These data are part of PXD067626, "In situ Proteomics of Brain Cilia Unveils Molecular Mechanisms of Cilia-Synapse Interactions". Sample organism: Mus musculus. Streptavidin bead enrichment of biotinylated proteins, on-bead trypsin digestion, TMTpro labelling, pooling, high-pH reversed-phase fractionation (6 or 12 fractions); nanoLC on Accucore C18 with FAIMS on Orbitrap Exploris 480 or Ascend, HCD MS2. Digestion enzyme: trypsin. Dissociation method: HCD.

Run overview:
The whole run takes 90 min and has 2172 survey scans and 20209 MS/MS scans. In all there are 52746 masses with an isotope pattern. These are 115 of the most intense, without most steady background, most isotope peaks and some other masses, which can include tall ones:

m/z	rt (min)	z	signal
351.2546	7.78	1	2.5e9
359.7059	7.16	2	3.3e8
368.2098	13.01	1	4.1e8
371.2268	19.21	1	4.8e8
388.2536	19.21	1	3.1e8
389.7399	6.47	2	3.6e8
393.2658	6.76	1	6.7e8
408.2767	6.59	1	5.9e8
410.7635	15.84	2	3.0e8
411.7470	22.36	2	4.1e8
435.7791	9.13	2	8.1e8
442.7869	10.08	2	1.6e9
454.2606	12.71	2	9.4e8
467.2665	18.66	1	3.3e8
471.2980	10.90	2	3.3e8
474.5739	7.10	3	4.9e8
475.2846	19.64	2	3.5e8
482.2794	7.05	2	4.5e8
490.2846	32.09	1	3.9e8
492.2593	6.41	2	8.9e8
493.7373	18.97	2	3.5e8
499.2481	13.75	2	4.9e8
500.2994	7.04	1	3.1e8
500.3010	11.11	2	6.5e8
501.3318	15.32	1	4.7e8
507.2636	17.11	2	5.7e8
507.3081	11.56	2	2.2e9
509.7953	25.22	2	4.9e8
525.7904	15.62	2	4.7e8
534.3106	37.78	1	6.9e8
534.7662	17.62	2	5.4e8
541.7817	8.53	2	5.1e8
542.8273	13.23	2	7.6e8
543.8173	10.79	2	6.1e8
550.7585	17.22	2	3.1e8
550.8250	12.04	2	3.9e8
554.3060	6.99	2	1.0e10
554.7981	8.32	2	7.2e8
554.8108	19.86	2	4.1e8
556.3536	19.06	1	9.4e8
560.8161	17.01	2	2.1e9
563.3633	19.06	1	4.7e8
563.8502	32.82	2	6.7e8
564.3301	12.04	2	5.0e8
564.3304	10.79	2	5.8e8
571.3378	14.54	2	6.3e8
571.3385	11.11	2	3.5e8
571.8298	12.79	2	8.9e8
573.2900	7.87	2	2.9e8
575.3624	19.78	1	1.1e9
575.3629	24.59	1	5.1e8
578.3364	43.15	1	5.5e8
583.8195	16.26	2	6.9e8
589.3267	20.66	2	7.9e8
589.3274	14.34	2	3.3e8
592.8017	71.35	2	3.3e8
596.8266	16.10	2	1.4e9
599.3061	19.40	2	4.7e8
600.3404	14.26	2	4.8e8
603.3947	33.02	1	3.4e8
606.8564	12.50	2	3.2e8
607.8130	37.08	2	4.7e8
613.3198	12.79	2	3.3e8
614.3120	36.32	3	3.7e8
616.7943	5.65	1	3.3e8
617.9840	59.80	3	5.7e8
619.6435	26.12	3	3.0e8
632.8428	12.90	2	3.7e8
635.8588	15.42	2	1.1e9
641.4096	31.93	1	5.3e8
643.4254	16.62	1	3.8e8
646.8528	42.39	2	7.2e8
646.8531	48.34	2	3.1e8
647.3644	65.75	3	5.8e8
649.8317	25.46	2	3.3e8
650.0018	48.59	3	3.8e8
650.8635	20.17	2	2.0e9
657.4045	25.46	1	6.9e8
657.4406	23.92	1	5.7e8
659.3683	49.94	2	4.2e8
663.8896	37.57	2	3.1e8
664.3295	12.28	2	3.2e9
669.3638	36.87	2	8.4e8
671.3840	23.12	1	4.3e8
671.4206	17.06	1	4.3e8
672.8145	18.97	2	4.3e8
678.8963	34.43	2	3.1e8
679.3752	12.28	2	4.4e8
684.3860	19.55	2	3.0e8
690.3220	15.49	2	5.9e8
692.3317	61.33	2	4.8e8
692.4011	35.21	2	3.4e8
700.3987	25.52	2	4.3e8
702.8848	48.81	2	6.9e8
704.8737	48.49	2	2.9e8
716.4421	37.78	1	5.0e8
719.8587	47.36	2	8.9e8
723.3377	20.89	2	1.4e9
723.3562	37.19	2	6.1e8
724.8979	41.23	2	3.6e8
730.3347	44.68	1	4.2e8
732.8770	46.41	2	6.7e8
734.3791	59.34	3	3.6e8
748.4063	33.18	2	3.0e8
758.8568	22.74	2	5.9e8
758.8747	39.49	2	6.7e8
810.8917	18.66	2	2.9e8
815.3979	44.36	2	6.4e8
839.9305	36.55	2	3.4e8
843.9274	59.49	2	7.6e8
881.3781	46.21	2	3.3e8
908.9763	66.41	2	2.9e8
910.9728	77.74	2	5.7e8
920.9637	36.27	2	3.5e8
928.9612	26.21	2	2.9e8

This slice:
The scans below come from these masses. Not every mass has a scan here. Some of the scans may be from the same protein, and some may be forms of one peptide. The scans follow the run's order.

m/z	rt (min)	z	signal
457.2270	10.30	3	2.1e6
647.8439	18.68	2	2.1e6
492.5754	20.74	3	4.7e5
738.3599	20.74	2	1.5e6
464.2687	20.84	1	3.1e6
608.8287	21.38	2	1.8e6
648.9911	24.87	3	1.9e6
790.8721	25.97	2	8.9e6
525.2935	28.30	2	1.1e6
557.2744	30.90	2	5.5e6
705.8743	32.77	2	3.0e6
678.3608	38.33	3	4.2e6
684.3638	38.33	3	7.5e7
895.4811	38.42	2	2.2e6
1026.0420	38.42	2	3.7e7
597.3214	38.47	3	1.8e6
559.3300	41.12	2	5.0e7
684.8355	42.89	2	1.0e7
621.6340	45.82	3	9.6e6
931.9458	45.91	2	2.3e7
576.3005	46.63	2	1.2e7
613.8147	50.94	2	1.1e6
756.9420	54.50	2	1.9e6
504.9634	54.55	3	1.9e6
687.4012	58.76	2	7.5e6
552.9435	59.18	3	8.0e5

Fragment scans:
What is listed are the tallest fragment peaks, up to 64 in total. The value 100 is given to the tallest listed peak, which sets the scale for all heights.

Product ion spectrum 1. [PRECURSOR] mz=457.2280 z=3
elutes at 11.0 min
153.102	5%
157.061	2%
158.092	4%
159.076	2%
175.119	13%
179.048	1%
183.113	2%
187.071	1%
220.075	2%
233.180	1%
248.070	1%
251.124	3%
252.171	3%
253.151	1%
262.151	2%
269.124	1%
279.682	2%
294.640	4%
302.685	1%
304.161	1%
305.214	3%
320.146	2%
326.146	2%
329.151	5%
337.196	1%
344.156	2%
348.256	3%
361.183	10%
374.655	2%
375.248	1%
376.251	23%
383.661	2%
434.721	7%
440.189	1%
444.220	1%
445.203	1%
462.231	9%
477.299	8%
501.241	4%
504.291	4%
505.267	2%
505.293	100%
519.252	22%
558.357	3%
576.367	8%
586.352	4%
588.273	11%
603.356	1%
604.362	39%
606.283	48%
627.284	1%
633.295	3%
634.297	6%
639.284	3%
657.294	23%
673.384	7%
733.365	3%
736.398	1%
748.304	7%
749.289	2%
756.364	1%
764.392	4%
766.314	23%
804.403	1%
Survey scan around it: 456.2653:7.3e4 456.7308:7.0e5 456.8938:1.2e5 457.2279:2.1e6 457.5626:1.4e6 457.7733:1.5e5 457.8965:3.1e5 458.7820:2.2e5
Proposed peptides:
1) [TMTpro]-AEVC[Carbamidomethyl]SGTGER 0.99
Annotated peaks: y1-NH3 = 158.092; int GT = 159.076; y1 = 175.119; int GE = 187.071; int C[Carbamidomethyl]S-CO = 220.075; int C[Carbamidomethyl]S = 248.070; y5-H2O++ = 251.124; y6-H2O++ = 294.640; y2 = 304.161; whole tag = 305.214; y3-NH3 = 344.156; a1 = 348.256; y3 = 361.183; y7-H2O++ = 374.655; b1 = 376.251; y7++ = 383.661; y4-H2O = 444.220; y4-NH3 = 445.203; y4 = 462.231; a2 = 477.299; y5-H2O = 501.241; b2 = 505.293; y5 = 519.252; a3 = 576.367; b3-H2O = 586.352; y6-H2O = 588.273; b3 = 604.362; y6 = 606.283; a4 = 736.398; y7-H2O = 748.304; y7-NH3 = 749.289; b4 = 764.392; y7 = 766.314

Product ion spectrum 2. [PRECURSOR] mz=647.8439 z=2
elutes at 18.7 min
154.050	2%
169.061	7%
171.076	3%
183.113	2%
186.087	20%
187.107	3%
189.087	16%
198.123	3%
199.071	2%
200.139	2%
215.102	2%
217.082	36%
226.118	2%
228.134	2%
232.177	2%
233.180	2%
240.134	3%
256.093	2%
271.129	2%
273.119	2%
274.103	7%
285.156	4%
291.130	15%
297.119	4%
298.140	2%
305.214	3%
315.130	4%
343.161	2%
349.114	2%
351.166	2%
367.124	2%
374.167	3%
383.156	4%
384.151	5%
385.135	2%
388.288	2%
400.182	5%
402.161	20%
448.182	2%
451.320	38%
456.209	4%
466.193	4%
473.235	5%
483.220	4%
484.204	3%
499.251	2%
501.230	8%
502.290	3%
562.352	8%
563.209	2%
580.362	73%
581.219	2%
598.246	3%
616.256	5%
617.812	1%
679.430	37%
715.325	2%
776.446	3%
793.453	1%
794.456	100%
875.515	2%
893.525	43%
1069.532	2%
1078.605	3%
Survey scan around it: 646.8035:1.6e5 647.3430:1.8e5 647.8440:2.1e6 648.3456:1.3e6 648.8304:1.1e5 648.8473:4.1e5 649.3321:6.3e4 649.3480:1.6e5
Proposed peptides:
1) SEGQVDVEK[TMTpro] 0.99
Annotated peaks: int GQ = 186.087; int VD-CO = 187.107; a2 = 189.087; b2-H2O = 199.071; int QV-CO = 200.139; int VD = 215.102; b2 = 217.082; int QV = 228.134; b3-H2O = 256.093; b3 = 274.103; int GQV = 285.156; int EGQ-H2O = 297.119; whole tag = 305.214; int EGQ = 315.130; int QVD = 343.161; a4 = 374.167; b4-H2O = 384.151; b4-NH3 = 385.135; int GQVD = 400.182; b4 = 402.161; y1 = 451.320; a5 = 473.235; b5-H2O = 483.220; b5-NH3 = 484.204; b5 = 501.230; y6-H2O++ = 502.290; y2-H2O = 562.352; y2 = 580.362; b6-H2O = 598.246; b6 = 616.256; y3 = 679.430; b7 = 715.325; y4-H2O = 776.446; y4 = 794.456; y5-H2O = 875.515; y5 = 893.525; y7 = 1078.605

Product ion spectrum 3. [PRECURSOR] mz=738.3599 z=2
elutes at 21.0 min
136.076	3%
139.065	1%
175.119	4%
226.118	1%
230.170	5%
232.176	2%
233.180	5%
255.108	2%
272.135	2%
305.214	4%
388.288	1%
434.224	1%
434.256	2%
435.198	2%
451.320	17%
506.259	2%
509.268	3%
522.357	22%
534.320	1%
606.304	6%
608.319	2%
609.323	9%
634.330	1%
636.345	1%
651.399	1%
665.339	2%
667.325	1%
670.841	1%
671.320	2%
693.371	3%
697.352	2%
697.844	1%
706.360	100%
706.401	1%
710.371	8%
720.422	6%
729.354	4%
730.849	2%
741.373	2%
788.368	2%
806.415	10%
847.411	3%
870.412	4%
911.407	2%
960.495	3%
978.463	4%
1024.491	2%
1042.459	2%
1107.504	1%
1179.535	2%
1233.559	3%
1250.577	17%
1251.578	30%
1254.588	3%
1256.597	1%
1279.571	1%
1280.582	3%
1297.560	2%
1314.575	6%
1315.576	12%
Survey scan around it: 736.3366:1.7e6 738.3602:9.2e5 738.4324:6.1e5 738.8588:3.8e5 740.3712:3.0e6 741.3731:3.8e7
Proposed peptides:
1) [TMTpro]-EGDSM[Oxidation]ALYNR 0.90
Annotated peaks: imm Y = 136.076; y1 = 175.119; y2-NH3 = 272.135; whole tag = 305.214; b1 = 434.256; y3-NH3 = 435.198; b3 = 606.304; y5 = 636.345; p-CH4SO++ = 706.360; p-H2O++ = 729.354; y7-CH4SO = 806.415; b6-CH4SO = 847.411; y7 = 870.412; b6 = 911.407; b7-CH4SO = 960.495; y9-CH4SO = 978.463; b7 = 1024.491; y9 = 1042.459

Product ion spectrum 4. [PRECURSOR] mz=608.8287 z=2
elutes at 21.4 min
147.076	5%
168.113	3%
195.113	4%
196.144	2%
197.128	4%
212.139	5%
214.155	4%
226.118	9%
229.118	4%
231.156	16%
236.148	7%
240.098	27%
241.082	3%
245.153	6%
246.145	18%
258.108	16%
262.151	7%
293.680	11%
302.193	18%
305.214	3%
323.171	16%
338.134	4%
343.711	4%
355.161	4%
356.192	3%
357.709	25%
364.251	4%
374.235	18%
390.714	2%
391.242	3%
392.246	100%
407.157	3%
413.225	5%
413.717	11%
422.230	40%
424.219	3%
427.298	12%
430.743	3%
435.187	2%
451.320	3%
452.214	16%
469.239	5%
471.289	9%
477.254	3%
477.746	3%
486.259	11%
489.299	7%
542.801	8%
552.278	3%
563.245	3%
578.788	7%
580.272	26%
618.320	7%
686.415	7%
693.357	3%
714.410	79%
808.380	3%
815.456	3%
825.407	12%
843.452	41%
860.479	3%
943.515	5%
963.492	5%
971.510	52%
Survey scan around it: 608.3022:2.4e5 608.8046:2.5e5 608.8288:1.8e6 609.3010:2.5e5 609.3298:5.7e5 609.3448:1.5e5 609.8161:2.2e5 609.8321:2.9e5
Proposed peptides:
1) [TMTpro]-SPPQEQIN 0.98
Annotated peaks: int PP = 195.113; int PQ = 226.118; y2-NH3 = 229.118; int QE-H2O = 240.098; y2 = 246.145; int QE = 258.108; whole tag = 305.214; int PPQ = 323.171; int PQE = 355.161; y3-H2O = 356.192; a1 = 364.251; b1 = 392.246; int PPQE = 452.214; b2-H2O = 471.289; b2 = 489.299; int PPQEQ = 580.272; a4 = 686.415; int PPQEQI = 693.357; b4 = 714.410; y7-NH3 = 808.380; a5 = 815.456; y7 = 825.407; b5 = 843.452; a6 = 943.515; b6 = 971.510

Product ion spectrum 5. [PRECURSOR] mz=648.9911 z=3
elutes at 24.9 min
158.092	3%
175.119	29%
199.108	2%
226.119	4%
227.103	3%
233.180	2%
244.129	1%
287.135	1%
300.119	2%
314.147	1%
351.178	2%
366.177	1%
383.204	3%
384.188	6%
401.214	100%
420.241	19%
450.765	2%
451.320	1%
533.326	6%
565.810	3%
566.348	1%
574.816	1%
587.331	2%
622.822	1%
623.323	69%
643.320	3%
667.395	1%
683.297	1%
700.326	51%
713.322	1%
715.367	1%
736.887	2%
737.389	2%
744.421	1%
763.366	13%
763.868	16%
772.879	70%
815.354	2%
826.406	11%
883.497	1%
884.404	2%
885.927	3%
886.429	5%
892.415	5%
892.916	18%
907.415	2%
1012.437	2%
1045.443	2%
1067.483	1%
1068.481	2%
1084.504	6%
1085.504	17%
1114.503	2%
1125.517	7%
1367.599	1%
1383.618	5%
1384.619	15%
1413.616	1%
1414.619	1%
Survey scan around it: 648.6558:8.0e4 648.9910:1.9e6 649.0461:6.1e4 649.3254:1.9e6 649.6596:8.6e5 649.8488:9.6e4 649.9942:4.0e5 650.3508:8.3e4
Proposed peptides:
1) [TMTpro]-DLPNRTEDPSDPER 0.99
Annotated peaks: y1-NH3 = 158.092; y1 = 175.119; int PE-CO = 199.108; int PE = 227.103; y2-NH3 = 287.135; int DPS = 300.119; y3-H2O = 383.204; y3-NH3 = 384.188; y3 = 401.214; b1 = 420.241; b5++ = 450.765; b2 = 533.326; b7++ = 565.810; b8++ = 623.323; p-NH3+++ = 643.320; y6-NH3 = 683.297; y6 = 700.326; int PNRTED = 713.322; b10++ = 715.367; b4 = 744.421; y13++ = 763.366; b11-H2O++ = 763.868; b11++ = 772.879; y7 = 815.354; b5-NH3 = 883.497; b13++ = 885.927; b13++ M+1 = 886.429; y9 = 1045.443

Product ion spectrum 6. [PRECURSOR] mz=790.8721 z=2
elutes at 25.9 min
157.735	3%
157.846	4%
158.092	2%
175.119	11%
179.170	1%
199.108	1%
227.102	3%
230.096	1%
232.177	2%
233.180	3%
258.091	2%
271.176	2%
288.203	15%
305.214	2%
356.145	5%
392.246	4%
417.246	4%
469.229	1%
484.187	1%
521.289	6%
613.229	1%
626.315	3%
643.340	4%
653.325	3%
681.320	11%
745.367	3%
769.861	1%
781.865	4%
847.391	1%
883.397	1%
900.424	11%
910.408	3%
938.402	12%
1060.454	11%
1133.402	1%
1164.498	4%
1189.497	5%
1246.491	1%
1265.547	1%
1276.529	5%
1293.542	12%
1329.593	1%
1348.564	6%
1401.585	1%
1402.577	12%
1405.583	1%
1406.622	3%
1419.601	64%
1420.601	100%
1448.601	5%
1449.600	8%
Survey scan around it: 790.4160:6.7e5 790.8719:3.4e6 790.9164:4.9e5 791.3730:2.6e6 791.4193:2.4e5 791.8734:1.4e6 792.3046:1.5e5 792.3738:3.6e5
Proposed peptides:
1) [TMTpro]-SEC[Carbamidomethyl]PC[Carbamidomethyl]PEEIR 0.99
Annotated peaks: y1-NH3 = 158.092; y1 = 175.119; y2-NH3 = 271.176; y2 = 288.203; whole tag = 305.214; int PEE = 356.145; b1 = 392.246; y3 = 417.246; int PEEI = 469.229; int PC[Carbamidomethyl]PE = 484.187; b2 = 521.289; int PC[Carbamidomethyl]PEE = 613.229; y5-NH3 = 626.315; y5 = 643.340; a3 = 653.325; b3 = 681.320; p-H2O++ = 781.865; y7-NH3 = 883.397; y7 = 900.424; a5 = 910.408; b5 = 938.402; y8 = 1060.454; b7 = 1164.498; y9 = 1189.497; a8 = 1265.547; b8 = 1293.542; b9 = 1406.622

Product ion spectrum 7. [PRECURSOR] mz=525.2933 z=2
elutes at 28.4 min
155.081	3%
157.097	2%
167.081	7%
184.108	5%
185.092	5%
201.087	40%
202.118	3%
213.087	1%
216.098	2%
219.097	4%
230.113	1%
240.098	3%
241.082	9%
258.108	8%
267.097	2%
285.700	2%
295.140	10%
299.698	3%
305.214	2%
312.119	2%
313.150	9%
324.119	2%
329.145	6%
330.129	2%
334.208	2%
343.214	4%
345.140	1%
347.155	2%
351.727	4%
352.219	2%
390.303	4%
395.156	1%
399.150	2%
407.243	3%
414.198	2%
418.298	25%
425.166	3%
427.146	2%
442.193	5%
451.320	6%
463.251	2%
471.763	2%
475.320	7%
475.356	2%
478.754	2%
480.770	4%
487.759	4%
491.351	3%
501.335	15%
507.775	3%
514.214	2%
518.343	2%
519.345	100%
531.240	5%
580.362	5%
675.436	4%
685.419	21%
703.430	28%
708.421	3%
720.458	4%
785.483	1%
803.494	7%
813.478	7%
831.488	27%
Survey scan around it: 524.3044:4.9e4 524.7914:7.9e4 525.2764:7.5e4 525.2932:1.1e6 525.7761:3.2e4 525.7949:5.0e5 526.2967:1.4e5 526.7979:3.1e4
Proposed peptides:
1) [TMTpro]-LTPSQEA 0.85
Annotated peaks: int PS-CO = 157.097; int PS-H2O = 167.081; int PS = 185.092; y2-H2O = 201.087; int SQ = 216.098; y2 = 219.097; int QE-CO = 230.113; int QE-H2O = 240.098; int QE = 258.108; int PSQ-H2O = 295.140; whole tag = 305.214; int PSQ = 313.150; y3-H2O = 329.145; y3-NH3 = 330.129; int SQE = 345.140; y3 = 347.155; a1 = 390.303; int TPSQ = 414.198; b1 = 418.298; int PSQE = 442.193; a2 = 491.351; b2-H2O = 501.335; y5-NH3 = 514.214; b2 = 519.345; y5 = 531.240; a4 = 675.436; b4-H2O = 685.419; b4 = 703.430; a5 = 803.494; b5-H2O = 813.478; b5 = 831.488

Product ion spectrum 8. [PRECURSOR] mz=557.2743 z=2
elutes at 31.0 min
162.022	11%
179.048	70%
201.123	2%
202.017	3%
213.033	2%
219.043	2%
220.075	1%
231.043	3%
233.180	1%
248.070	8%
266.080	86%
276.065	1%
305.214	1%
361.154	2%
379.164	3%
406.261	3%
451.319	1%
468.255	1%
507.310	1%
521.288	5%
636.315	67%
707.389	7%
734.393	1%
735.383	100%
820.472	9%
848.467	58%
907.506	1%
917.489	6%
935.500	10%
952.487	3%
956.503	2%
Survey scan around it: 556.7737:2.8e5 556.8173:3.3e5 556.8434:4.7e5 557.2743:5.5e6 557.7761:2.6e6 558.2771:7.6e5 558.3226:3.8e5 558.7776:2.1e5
Proposed peptides:
1) [TMTpro]-TDDVISC[Carbamidomethyl] 0.99
Annotated peaks: y1 = 179.048; int IS = 201.123; y2-H2O = 248.070; y2 = 266.080; whole tag = 305.214; y3-H2O = 361.154; y3 = 379.164; b1 = 406.261; b2 = 521.288; b3 = 636.315; a4 = 707.389; b4 = 735.383; a5 = 820.472; b5 = 848.467; a6 = 907.506; b6-H2O = 917.489; b6 = 935.500

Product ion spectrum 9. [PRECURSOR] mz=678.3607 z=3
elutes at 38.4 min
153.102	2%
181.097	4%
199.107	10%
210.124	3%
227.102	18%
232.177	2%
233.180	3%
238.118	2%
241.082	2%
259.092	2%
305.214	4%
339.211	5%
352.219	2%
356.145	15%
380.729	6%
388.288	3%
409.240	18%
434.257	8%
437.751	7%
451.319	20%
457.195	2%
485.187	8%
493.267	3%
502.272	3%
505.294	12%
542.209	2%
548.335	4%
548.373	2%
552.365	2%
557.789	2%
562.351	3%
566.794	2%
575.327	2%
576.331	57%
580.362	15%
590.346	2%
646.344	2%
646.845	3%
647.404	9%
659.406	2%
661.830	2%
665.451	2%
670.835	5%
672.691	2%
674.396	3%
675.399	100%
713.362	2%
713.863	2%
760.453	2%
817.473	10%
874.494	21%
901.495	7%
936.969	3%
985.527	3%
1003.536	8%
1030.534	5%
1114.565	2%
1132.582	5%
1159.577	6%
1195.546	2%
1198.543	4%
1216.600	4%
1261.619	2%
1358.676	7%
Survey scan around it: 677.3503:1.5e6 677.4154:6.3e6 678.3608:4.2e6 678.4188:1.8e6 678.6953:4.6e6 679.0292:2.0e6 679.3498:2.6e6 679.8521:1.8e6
Proposed peptides: none found

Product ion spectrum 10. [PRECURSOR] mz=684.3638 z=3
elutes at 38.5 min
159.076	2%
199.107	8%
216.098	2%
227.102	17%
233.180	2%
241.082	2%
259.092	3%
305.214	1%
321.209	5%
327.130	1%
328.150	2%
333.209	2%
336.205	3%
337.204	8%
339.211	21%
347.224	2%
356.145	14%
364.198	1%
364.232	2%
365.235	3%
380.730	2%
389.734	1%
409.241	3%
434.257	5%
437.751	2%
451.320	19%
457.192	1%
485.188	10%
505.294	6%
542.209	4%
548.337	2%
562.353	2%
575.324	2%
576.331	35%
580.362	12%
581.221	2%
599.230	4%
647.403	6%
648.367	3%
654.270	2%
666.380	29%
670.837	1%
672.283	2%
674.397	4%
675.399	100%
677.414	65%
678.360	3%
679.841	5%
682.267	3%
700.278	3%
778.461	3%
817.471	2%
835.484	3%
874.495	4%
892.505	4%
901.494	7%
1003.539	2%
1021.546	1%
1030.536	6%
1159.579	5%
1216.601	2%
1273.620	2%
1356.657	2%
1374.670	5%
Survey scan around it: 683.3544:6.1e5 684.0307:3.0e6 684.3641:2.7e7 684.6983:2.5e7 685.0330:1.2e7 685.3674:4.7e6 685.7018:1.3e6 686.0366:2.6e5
Proposed peptides:
1) [TMTpro]-EAAVPEEEGGTPEK[TMTpro] 0.99
Annotated peaks: int GT = 159.076; int TP = 199.107; int GGT = 216.098; int PE = 227.102; int EE-H2O = 241.082; int EE = 259.092; whole tag = 305.214; int TPE = 328.150; y3++ = 339.211; int PEE = 356.145; y4-H2O++ = 380.730; y4++ = 389.734; y5-H2O++ = 409.241; b1 = 434.257; y6-H2O++ = 437.751; y1 = 451.320; int PEEE = 485.188; b2 = 505.294; int PEEEG = 542.209; a3 = 548.337; y2-H2O = 562.353; b3 = 576.331; y2 = 580.362; int PEEEGG = 599.230; a4 = 647.403; b4 = 675.399; y3 = 677.414; p-H2O+++ = 678.360; y10-H2O++ = 679.841; y4 = 778.461; y5-H2O = 817.471; y5 = 835.484; y6-H2O = 874.495; y6 = 892.505; b6 = 901.494; y7-H2O = 1003.539; y7 = 1021.546; b7 = 1030.536; b8 = 1159.579; b9 = 1216.601; b10 = 1273.620; b11-H2O = 1356.657; b11 = 1374.670

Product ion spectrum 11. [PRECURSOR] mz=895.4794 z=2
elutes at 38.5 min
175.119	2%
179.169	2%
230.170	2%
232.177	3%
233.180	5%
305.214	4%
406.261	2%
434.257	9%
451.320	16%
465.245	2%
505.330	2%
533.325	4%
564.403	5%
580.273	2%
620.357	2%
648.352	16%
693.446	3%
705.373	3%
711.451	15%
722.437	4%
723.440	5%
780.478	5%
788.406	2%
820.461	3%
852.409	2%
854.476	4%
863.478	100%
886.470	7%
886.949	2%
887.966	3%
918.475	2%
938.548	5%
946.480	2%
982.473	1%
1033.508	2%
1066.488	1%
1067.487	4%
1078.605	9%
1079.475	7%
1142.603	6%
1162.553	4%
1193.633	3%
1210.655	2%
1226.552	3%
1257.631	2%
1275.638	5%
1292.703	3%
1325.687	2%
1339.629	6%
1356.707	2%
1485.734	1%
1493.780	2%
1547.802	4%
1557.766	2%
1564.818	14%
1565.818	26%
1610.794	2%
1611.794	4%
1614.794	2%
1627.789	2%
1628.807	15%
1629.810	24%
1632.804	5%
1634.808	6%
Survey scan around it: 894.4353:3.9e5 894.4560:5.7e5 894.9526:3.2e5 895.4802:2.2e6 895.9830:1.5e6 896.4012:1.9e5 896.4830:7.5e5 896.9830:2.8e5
Proposed peptides:
1) [TMTpro]-EVDGM[Oxidation]GTSEIK[TMTpro] 0.99
Annotated peaks: whole tag = 305.214; a1 = 406.261; b1 = 434.257; y1 = 451.320; a2 = 505.330; b2 = 533.325; y2 = 564.403; a3 = 620.357; b3 = 648.352; y3 = 693.446; b4 = 705.373; y4 = 780.478; b5-CH4SO = 788.406; b5 = 852.409; p-CH4SO++ = 863.478; p-H2O++ = 886.470; y6 = 938.548; b7-CH4SO = 946.480; b8-CH4SO = 1033.508; y8-CH4SO = 1078.605; y8 = 1142.603; b9-CH4SO = 1162.553; y9-CH4SO = 1193.633; b9 = 1226.552; y9 = 1257.631; b10-CH4SO = 1275.638; y10-CH4SO = 1292.703; b10 = 1339.629; y10 = 1356.707

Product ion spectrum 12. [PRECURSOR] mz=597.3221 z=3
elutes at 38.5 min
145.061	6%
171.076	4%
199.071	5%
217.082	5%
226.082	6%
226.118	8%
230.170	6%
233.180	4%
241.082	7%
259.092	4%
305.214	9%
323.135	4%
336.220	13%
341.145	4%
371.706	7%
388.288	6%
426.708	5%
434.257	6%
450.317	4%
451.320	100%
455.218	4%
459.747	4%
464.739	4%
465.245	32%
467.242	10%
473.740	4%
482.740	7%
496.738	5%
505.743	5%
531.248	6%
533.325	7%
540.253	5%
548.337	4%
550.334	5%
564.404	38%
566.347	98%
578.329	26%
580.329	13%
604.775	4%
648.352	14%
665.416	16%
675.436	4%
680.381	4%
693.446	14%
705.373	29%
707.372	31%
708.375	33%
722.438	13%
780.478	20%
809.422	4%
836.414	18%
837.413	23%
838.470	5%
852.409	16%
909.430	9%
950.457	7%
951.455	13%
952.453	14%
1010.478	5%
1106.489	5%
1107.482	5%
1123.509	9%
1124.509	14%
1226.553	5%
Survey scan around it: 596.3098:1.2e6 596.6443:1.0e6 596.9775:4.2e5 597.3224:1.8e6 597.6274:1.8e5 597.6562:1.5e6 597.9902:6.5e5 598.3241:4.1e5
Same neutral mass as scan 11, at another charge and at about the same time. Recurring here: scan 11's b3, b4, b5, b9, y1, y2, y3 and y4.
Proposed peptides:
1) [TMTpro]-EVDGM[Oxidation]GTSEIK[TMTpro] 0.99
Annotated peaks: whole tag = 305.214; b1 = 434.257; y1 = 451.320; b2 = 533.325; y2 = 564.404; b3 = 648.352; y3-H2O = 675.436; y3 = 693.446; b4 = 705.373; y4 = 780.478; b5 = 852.409; b6 = 909.430; b7 = 1010.478; b9 = 1226.553

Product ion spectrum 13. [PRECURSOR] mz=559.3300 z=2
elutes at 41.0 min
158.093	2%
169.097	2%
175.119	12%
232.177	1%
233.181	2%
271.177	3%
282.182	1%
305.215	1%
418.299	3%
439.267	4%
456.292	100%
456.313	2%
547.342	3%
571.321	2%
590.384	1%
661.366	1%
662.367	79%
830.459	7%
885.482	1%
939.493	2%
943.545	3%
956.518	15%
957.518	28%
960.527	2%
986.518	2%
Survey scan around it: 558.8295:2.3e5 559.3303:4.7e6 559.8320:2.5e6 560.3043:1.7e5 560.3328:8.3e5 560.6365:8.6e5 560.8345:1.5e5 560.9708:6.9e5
Proposed peptides:
1) [TMTpro]-LEDPAIR 0.65
2) [TMTpro]-LEDPALR 0.30
Annotated peaks, taking the likeliest candidate: y1-NH3 = 158.093; int PA = 169.097; y1 = 175.119; y2-NH3 = 271.177; int PAI = 282.182; whole tag = 305.215; b1 = 418.299; y4-NH3 = 439.267; y4 = 456.292; b2 = 547.342; y5 = 571.321; b3 = 662.367; b5 = 830.459; b6 = 943.545

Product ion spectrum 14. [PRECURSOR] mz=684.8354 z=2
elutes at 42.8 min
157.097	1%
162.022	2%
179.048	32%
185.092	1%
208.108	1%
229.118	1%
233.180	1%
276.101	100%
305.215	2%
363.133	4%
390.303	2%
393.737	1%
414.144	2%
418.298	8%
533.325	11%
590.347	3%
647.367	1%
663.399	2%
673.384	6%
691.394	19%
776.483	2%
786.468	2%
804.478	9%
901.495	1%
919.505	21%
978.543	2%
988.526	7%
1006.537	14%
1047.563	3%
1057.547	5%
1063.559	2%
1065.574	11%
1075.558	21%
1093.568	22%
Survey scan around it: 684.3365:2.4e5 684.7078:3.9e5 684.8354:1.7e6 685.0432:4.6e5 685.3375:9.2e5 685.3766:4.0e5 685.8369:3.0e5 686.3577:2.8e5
Proposed peptides:
1) [TMTpro]-IDGTIDSSPC[Carbamidomethyl] 0.99
Annotated peaks: int SP-CO = 157.097; y1 = 179.048; int SP = 185.092; int ID = 229.118; y2 = 276.101; whole tag = 305.215; y3 = 363.133; a1 = 390.303; b1 = 418.298; b2 = 533.325; b3 = 590.347; a4 = 663.399; b4-H2O = 673.384; b4 = 691.394; a5 = 776.483; b5-H2O = 786.468; b5 = 804.478; b6-H2O = 901.495; b6 = 919.505; a7 = 978.543; b7-H2O = 988.526; b7 = 1006.537; a8 = 1065.574; b8-H2O = 1075.558; b8 = 1093.568

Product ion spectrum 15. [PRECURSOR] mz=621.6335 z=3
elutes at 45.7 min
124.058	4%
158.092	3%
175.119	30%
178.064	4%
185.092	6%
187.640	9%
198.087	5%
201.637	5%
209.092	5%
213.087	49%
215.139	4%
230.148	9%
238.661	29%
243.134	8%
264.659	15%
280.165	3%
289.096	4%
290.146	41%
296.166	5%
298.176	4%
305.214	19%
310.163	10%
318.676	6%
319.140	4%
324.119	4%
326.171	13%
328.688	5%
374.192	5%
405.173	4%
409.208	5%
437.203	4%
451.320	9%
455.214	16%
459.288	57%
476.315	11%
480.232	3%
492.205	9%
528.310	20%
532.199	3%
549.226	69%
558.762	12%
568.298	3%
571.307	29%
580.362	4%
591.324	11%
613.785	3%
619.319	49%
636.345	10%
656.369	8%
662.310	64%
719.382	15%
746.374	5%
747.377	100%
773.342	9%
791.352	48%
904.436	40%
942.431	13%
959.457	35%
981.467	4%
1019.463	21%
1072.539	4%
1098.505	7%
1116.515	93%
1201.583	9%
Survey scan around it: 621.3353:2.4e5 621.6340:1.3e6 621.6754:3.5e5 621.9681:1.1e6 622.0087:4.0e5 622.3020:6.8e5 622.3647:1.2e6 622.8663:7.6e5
Proposed peptides:
1) [TMTpro]-PGC[Carbamidomethyl]QPDLELGSDDR 0.99
Annotated peaks: y1-NH3 = 158.092; y1 = 175.119; int PD-CO = 185.092; int PD = 213.087; int LE-CO = 215.139; int LE = 243.134; int C[Carbamidomethyl]Q = 289.096; y2 = 290.146; whole tag = 305.214; int PDL = 326.171; y3 = 405.173; int PDLE = 455.214; b2 = 459.288; y4 = 492.205; y5-NH3 = 532.199; y5 = 549.226; y10++ = 558.762; int PDLEL = 568.298; a3 = 591.324; y11-H2O++ = 613.785; b3 = 619.319; y6 = 662.310; a4 = 719.382; b4 = 747.377; y7-H2O = 773.342; y7 = 791.352; y8 = 904.436; b6-NH3 = 942.431; b6 = 959.457; y9 = 1019.463; b7 = 1072.539; y10-H2O = 1098.505; y10 = 1116.515; b8 = 1201.583

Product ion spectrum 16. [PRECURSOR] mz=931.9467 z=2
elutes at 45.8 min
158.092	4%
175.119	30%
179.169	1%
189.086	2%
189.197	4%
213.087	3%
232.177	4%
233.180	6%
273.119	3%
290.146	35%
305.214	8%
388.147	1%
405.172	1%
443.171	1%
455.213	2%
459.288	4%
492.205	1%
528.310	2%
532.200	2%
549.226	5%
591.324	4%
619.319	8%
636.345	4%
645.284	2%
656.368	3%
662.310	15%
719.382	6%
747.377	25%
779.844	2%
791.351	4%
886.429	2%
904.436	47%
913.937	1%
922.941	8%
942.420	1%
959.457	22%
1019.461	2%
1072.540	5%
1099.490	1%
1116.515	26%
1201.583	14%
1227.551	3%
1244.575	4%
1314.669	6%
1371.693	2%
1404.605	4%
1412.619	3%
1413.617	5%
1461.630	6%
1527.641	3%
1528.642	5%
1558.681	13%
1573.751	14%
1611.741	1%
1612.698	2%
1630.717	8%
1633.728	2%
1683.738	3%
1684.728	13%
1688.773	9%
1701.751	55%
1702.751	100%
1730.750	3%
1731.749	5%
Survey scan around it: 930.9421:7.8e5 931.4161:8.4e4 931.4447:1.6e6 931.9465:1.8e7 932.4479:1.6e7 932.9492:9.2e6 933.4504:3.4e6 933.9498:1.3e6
The same neutral mass as scan 15, in a different charge state and at about the same time. The peaks in common include scan 15's y3, y4, y5, y6, y7, y8, y9 and y10.
Proposed peptides:
1) [TMTpro]-PGC[Carbamidomethyl]QPDLELGSDDR 0.99
Annotated peaks: y1-NH3 = 158.092; y1 = 175.119; int PD = 213.087; y2-NH3 = 273.119; y2 = 290.146; whole tag = 305.214; y3-NH3 = 388.147; y3 = 405.172; int GC[Carbamidomethyl]QP = 443.171; int PDLE = 455.213; b2 = 459.288; y4 = 492.205; y5-NH3 = 532.200; y5 = 549.226; a3 = 591.324; b3 = 619.319; y6-NH3 = 645.284; y6 = 662.310; a4 = 719.382; b4 = 747.377; y7 = 791.351; y8-H2O = 886.429; y8 = 904.436; p-H2O++ = 922.941; b6 = 959.457; y9 = 1019.461; b7 = 1072.540; y10-NH3 = 1099.490; y10 = 1116.515; b8 = 1201.583; y11-NH3 = 1227.551; y11 = 1244.575; b9 = 1314.669; b10 = 1371.693; y12 = 1404.605; y13 = 1461.630; b12 = 1573.751; b13 = 1688.773

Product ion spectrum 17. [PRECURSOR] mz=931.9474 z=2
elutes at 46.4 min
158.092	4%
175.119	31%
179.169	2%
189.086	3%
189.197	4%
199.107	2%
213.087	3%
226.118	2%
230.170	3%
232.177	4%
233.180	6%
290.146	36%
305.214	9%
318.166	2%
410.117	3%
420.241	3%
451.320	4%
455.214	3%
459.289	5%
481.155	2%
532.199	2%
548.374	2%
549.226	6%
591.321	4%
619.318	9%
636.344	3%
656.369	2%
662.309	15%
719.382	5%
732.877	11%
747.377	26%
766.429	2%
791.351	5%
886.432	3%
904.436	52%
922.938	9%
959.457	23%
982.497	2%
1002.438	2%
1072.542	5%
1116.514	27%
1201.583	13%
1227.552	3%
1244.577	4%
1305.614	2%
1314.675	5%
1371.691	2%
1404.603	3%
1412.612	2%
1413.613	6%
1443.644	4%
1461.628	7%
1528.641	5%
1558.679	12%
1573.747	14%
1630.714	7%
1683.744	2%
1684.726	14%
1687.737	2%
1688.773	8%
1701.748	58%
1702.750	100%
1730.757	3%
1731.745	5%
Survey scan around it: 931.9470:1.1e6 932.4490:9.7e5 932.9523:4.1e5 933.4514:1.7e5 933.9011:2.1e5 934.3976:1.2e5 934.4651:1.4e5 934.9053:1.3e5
Same precursor as scan 16. Recurring here: scan 16's y5, y6, y7, y8, y10, y11, y12 and y13.
Proposed peptides:
1) [TMTpro]-PGC[Carbamidomethyl]QPDLELGSDDR 0.99
Annotated peaks: y1-NH3 = 158.092; y1 = 175.119; int PD = 213.087; int QP = 226.118; y2 = 290.146; whole tag = 305.214; int PDLE = 455.214; b2 = 459.289; y5-NH3 = 532.199; y5 = 549.226; a3 = 591.321; b3 = 619.318; y6 = 662.309; a4 = 719.382; b4 = 747.377; y7 = 791.351; y8-H2O = 886.432; y8 = 904.436; p-H2O++ = 922.938; b6 = 959.457; y9-NH3 = 1002.438; b7 = 1072.542; y10 = 1116.514; b8 = 1201.583; y11-NH3 = 1227.552; y11 = 1244.577; b9 = 1314.675; b10 = 1371.691; y12 = 1404.603; y13 = 1461.628; b12 = 1573.747; b13 = 1688.773

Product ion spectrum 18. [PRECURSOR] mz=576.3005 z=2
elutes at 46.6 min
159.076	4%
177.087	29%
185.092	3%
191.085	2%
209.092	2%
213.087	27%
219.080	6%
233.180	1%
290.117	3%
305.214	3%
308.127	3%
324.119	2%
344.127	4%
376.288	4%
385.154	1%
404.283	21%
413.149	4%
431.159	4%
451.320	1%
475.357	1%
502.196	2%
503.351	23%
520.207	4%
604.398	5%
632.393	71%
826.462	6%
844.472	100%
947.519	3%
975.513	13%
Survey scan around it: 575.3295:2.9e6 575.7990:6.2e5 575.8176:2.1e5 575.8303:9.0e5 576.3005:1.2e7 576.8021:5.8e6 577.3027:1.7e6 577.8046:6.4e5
Proposed peptides:
1) [TMTpro]-VVEPDMSA 0.98
Annotated peaks: y2-H2O = 159.076; y2 = 177.087; int PD-CO = 185.092; int MS-CO = 191.085; int PD = 213.087; int MS = 219.080; y3-H2O = 290.117; whole tag = 305.214; y3 = 308.127; int PDM = 344.127; a1 = 376.288; b1 = 404.283; int PDMS = 431.159; a2 = 475.357; y5-H2O = 502.196; b2 = 503.351; y5 = 520.207; a3 = 604.398; b3 = 632.393; b5-H2O = 826.462; b5 = 844.472; a6 = 947.519; b6 = 975.513

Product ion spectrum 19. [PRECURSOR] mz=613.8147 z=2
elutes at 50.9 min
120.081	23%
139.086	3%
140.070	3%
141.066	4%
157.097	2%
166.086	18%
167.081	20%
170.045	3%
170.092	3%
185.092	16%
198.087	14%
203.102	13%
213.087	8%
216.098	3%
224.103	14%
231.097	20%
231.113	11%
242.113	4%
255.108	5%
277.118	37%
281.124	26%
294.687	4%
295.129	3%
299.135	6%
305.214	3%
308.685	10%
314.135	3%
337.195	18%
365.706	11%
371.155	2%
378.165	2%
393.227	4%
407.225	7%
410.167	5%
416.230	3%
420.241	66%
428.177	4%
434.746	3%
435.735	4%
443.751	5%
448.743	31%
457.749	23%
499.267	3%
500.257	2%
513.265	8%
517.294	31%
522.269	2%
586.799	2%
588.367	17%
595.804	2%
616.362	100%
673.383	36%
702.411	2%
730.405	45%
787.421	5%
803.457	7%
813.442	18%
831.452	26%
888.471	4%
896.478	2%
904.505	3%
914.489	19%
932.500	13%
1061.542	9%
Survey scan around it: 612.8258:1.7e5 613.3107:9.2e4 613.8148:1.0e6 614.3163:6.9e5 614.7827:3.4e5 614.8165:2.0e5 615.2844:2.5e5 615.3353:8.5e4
Proposed peptides:
1) [TMTpro]-DPVGGTTEF 0.99
Annotated peaks: imm F = 120.081; int VG = 157.097; y1 = 166.086; int TT-H2O = 185.092; int GGT-H2O = 198.087; int TT = 203.102; int TE-H2O = 213.087; int GGT = 216.098; int TE = 231.097; y2-H2O = 277.118; y2 = 295.129; whole tag = 305.214; y3-H2O = 378.165; b1 = 420.241; int PVGGTT = 513.265; b2 = 517.294; a3 = 588.367; b3 = 616.362; b4 = 673.383; a5 = 702.411; b5 = 730.405; a6 = 803.457; b6-H2O = 813.442; b6 = 831.452; a7 = 904.505; b7-H2O = 914.489; b7 = 932.500; b8 = 1061.542

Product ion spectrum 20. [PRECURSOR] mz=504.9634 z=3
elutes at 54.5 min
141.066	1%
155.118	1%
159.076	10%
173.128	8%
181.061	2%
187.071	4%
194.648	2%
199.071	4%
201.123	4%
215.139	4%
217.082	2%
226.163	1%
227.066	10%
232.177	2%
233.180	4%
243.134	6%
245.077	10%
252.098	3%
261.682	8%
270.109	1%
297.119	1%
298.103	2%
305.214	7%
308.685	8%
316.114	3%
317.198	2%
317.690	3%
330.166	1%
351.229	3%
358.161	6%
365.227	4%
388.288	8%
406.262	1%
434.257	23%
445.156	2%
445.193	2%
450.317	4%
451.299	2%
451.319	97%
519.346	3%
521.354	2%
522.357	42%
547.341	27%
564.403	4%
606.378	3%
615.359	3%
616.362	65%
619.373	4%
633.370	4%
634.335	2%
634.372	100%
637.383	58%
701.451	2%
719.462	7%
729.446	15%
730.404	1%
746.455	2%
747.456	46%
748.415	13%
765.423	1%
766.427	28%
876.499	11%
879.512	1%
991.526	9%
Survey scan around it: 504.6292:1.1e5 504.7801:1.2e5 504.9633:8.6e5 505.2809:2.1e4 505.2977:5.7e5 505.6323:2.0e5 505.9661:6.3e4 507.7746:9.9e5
Proposed peptides:
1) [TMTpro]-EISIEDAK[TMTpro] 0.99
Annotated peaks: int DA-CO = 159.076; int IS-CO = 173.128; int DA = 187.071; int IS = 201.123; int IE-CO = 215.139; int ED-CO = 217.082; y1++ = 226.163; int ED-H2O = 227.066; int IE = 243.134; int ED = 245.077; y2++ = 261.682; int EDA-H2O = 298.103; whole tag = 305.214; int EDA = 316.114; int SIE = 330.166; int IED = 358.161; a1 = 406.262; b1 = 434.257; int SIED = 445.193; y1 = 451.319; a2 = 519.346; y2 = 522.357; b2 = 547.341; a3 = 606.378; b3-H2O = 616.362; y3-H2O = 619.373; b3 = 634.372; y3 = 637.383; a4 = 719.462; b4-H2O = 729.446; b4 = 747.456; y4-H2O = 748.415; y4 = 766.427; b5 = 876.499; y5 = 879.512; b6 = 991.526

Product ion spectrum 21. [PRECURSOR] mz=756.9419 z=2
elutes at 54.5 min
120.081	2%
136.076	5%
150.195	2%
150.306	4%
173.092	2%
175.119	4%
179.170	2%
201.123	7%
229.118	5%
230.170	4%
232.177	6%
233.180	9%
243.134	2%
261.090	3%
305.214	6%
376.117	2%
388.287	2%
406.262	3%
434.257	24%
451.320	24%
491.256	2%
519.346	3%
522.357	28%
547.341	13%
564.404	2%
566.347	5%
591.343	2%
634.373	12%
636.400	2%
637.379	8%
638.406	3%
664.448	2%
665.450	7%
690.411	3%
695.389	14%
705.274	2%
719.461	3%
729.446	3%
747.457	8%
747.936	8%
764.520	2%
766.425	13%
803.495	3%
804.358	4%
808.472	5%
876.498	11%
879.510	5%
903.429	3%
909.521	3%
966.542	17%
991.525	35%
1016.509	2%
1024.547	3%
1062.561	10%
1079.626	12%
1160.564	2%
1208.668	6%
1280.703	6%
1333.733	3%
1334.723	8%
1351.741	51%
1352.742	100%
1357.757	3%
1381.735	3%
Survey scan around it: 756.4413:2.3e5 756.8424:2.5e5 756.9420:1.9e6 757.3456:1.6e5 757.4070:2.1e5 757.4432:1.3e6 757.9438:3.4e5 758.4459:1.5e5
The same neutral mass as scan 20, at another charge and at about the same time. Shared peaks include that scan's b4, b5, b6, y1, y2, y3, y4 and y5.
Proposed peptides:
1) [TMTpro]-EISIEDAK[TMTpro] 0.99
Annotated peaks: int IS = 201.123; int IE = 243.134; whole tag = 305.214; a1 = 406.262; b1 = 434.257; y1 = 451.320; a2 = 519.346; y2 = 522.357; b2 = 547.341; b3 = 634.373; y3 = 637.379; a4 = 719.461; b4-H2O = 729.446; b4 = 747.457; p-H2O++ = 747.936; y4 = 766.425; b5 = 876.498; y5 = 879.510; y6 = 966.542; b6 = 991.525; b7 = 1062.561; y7 = 1079.626

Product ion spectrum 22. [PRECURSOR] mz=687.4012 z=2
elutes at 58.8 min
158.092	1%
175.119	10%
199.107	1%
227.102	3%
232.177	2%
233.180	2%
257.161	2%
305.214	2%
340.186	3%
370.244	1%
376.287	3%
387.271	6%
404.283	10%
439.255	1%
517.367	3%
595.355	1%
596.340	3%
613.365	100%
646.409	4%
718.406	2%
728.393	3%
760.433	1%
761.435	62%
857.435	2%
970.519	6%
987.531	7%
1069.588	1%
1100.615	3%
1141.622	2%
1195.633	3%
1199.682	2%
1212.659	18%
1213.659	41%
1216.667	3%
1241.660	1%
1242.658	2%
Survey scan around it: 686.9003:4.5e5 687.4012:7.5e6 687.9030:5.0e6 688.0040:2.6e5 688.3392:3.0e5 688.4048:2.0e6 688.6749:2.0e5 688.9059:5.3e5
Proposed peptides:
1) [TMTpro]-VIEDPELVR 0.99
Annotated peaks: y1-NH3 = 158.092; y1 = 175.119; int PE-CO = 199.107; int PE = 227.102; y2-NH3 = 257.161; whole tag = 305.214; int PEL = 340.186; y3-NH3 = 370.244; a1 = 376.287; y3 = 387.271; b1 = 404.283; int PELV = 439.255; b2 = 517.367; y5-H2O = 595.355; y5-NH3 = 596.340; y5 = 613.365; b3 = 646.409; y6 = 728.393; b4 = 761.435; y7 = 857.435; y8 = 970.519; b6 = 987.531; b7 = 1100.615; b8 = 1199.682

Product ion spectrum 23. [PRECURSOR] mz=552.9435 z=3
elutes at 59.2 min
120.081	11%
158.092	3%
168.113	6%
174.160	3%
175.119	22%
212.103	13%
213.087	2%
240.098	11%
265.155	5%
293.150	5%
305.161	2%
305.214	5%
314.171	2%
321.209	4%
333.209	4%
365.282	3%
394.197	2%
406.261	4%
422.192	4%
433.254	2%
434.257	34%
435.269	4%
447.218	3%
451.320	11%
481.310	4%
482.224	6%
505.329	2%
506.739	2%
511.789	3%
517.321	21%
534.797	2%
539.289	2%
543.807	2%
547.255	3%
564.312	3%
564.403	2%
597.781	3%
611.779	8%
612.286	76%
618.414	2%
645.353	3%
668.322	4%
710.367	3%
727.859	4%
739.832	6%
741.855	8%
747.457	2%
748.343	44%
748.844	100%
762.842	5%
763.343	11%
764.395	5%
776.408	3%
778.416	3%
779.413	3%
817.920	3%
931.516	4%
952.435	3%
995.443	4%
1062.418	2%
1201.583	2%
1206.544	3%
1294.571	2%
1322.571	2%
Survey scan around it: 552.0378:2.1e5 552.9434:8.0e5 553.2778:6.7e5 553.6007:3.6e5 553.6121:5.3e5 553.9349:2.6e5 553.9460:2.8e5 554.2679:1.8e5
Proposed peptides:
1) [TMTpro]-EPNPEAEELFR and a sodium ion in place of a proton (+21.982 Da), position not fixed by the fragments 0.90
Annotated peaks: imm F = 120.081; y1-NH3 = 158.092; y1 = 175.119; y2-NH3 = 305.161; whole tag = 305.214; a1 = 406.261; b1 = 434.257; y3 = 435.269; y8++ = 506.739; y4 = 564.312; y10++ = 612.286; b3 = 645.353; y6 = 764.395; y8-NH3 = 995.443; y10-NH3 = 1206.544

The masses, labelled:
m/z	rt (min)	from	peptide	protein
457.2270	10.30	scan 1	[TMTpro]-AEVC[Carbamidomethyl]SGTGER	Ryr2
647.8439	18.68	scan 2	SEGQVDVEK[TMTpro]	Ryr2
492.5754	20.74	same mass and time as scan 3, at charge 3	[TMTpro]-EGDSM[Oxidation]ALYNR	Ryr2
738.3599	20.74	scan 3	[TMTpro]-EGDSM[Oxidation]ALYNR	Ryr2
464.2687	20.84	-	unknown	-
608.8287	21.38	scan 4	[TMTpro]-SPPQEQIN	Ryr2 (or a close relative)
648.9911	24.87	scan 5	[TMTpro]-DLPNRTEDPSDPER	Ryr2
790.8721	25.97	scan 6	[TMTpro]-SEC[Carbamidomethyl]PC[Carbamidomethyl]PEEIR	Ryr2
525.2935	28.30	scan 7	[TMTpro]-LTPSQEA	Ryr2
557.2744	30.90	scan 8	[TMTpro]-TDDVISC[Carbamidomethyl]	Ryr2
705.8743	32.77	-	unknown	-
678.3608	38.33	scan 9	unknown	-
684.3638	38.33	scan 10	[TMTpro]-EAAVPEEEGGTPEK[TMTpro]	Ryr2
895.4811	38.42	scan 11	[TMTpro]-EVDGM[Oxidation]GTSEIK[TMTpro]	Ryr2
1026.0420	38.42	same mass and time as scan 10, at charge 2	[TMTpro]-EAAVPEEEGGTPEK[TMTpro]	Ryr2
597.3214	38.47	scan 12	[TMTpro]-EVDGM[Oxidation]GTSEIK[TMTpro]	Ryr2
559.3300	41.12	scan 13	[TMTpro]-LEDPAIR (I or L uncertain)	Ryr2
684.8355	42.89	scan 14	[TMTpro]-IDGTIDSSPC[Carbamidomethyl]	Ryr2
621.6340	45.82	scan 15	[TMTpro]-PGC[Carbamidomethyl]QPDLELGSDDR	Ryr2
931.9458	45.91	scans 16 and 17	[TMTpro]-PGC[Carbamidomethyl]QPDLELGSDDR	Ryr2
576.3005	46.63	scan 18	[TMTpro]-VVEPDMSA	Ryr2
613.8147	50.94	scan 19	[TMTpro]-DPVGGTTEF	Ryr2
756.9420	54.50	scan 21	[TMTpro]-EISIEDAK[TMTpro]	Ryr2
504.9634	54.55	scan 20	[TMTpro]-EISIEDAK[TMTpro]	Ryr2
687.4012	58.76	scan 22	[TMTpro]-VIEDPELVR	Ryr2
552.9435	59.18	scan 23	[TMTpro]-EPNPEAEELFR with a sodium ion in place of a proton (+21.982 Da) (unlocalised)	Ryr2

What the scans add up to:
- Scans 1, 2, 3, 4, 5, 6, 7, 8, 10, 11, 12, 13, 14, 15, 16, 17, 18, 19, 20, 21, 22 and 23: 18 peptides of Ryanodine receptor 2 (Ryr2, E9Q401). These scans cover residues 89-97, 345-355, 751-757, 988-994, 1075-1084, 1120-1133, 1273-1282, 1809-1817, 1854-1875, 1966-1973, 1983-1992, 2073-2081, 2450-2457, 2793-2802, 3386-3396, 3518-3524 and 3532-3545 of its 4966 residues. 1 of the peptides could also come from a close relative.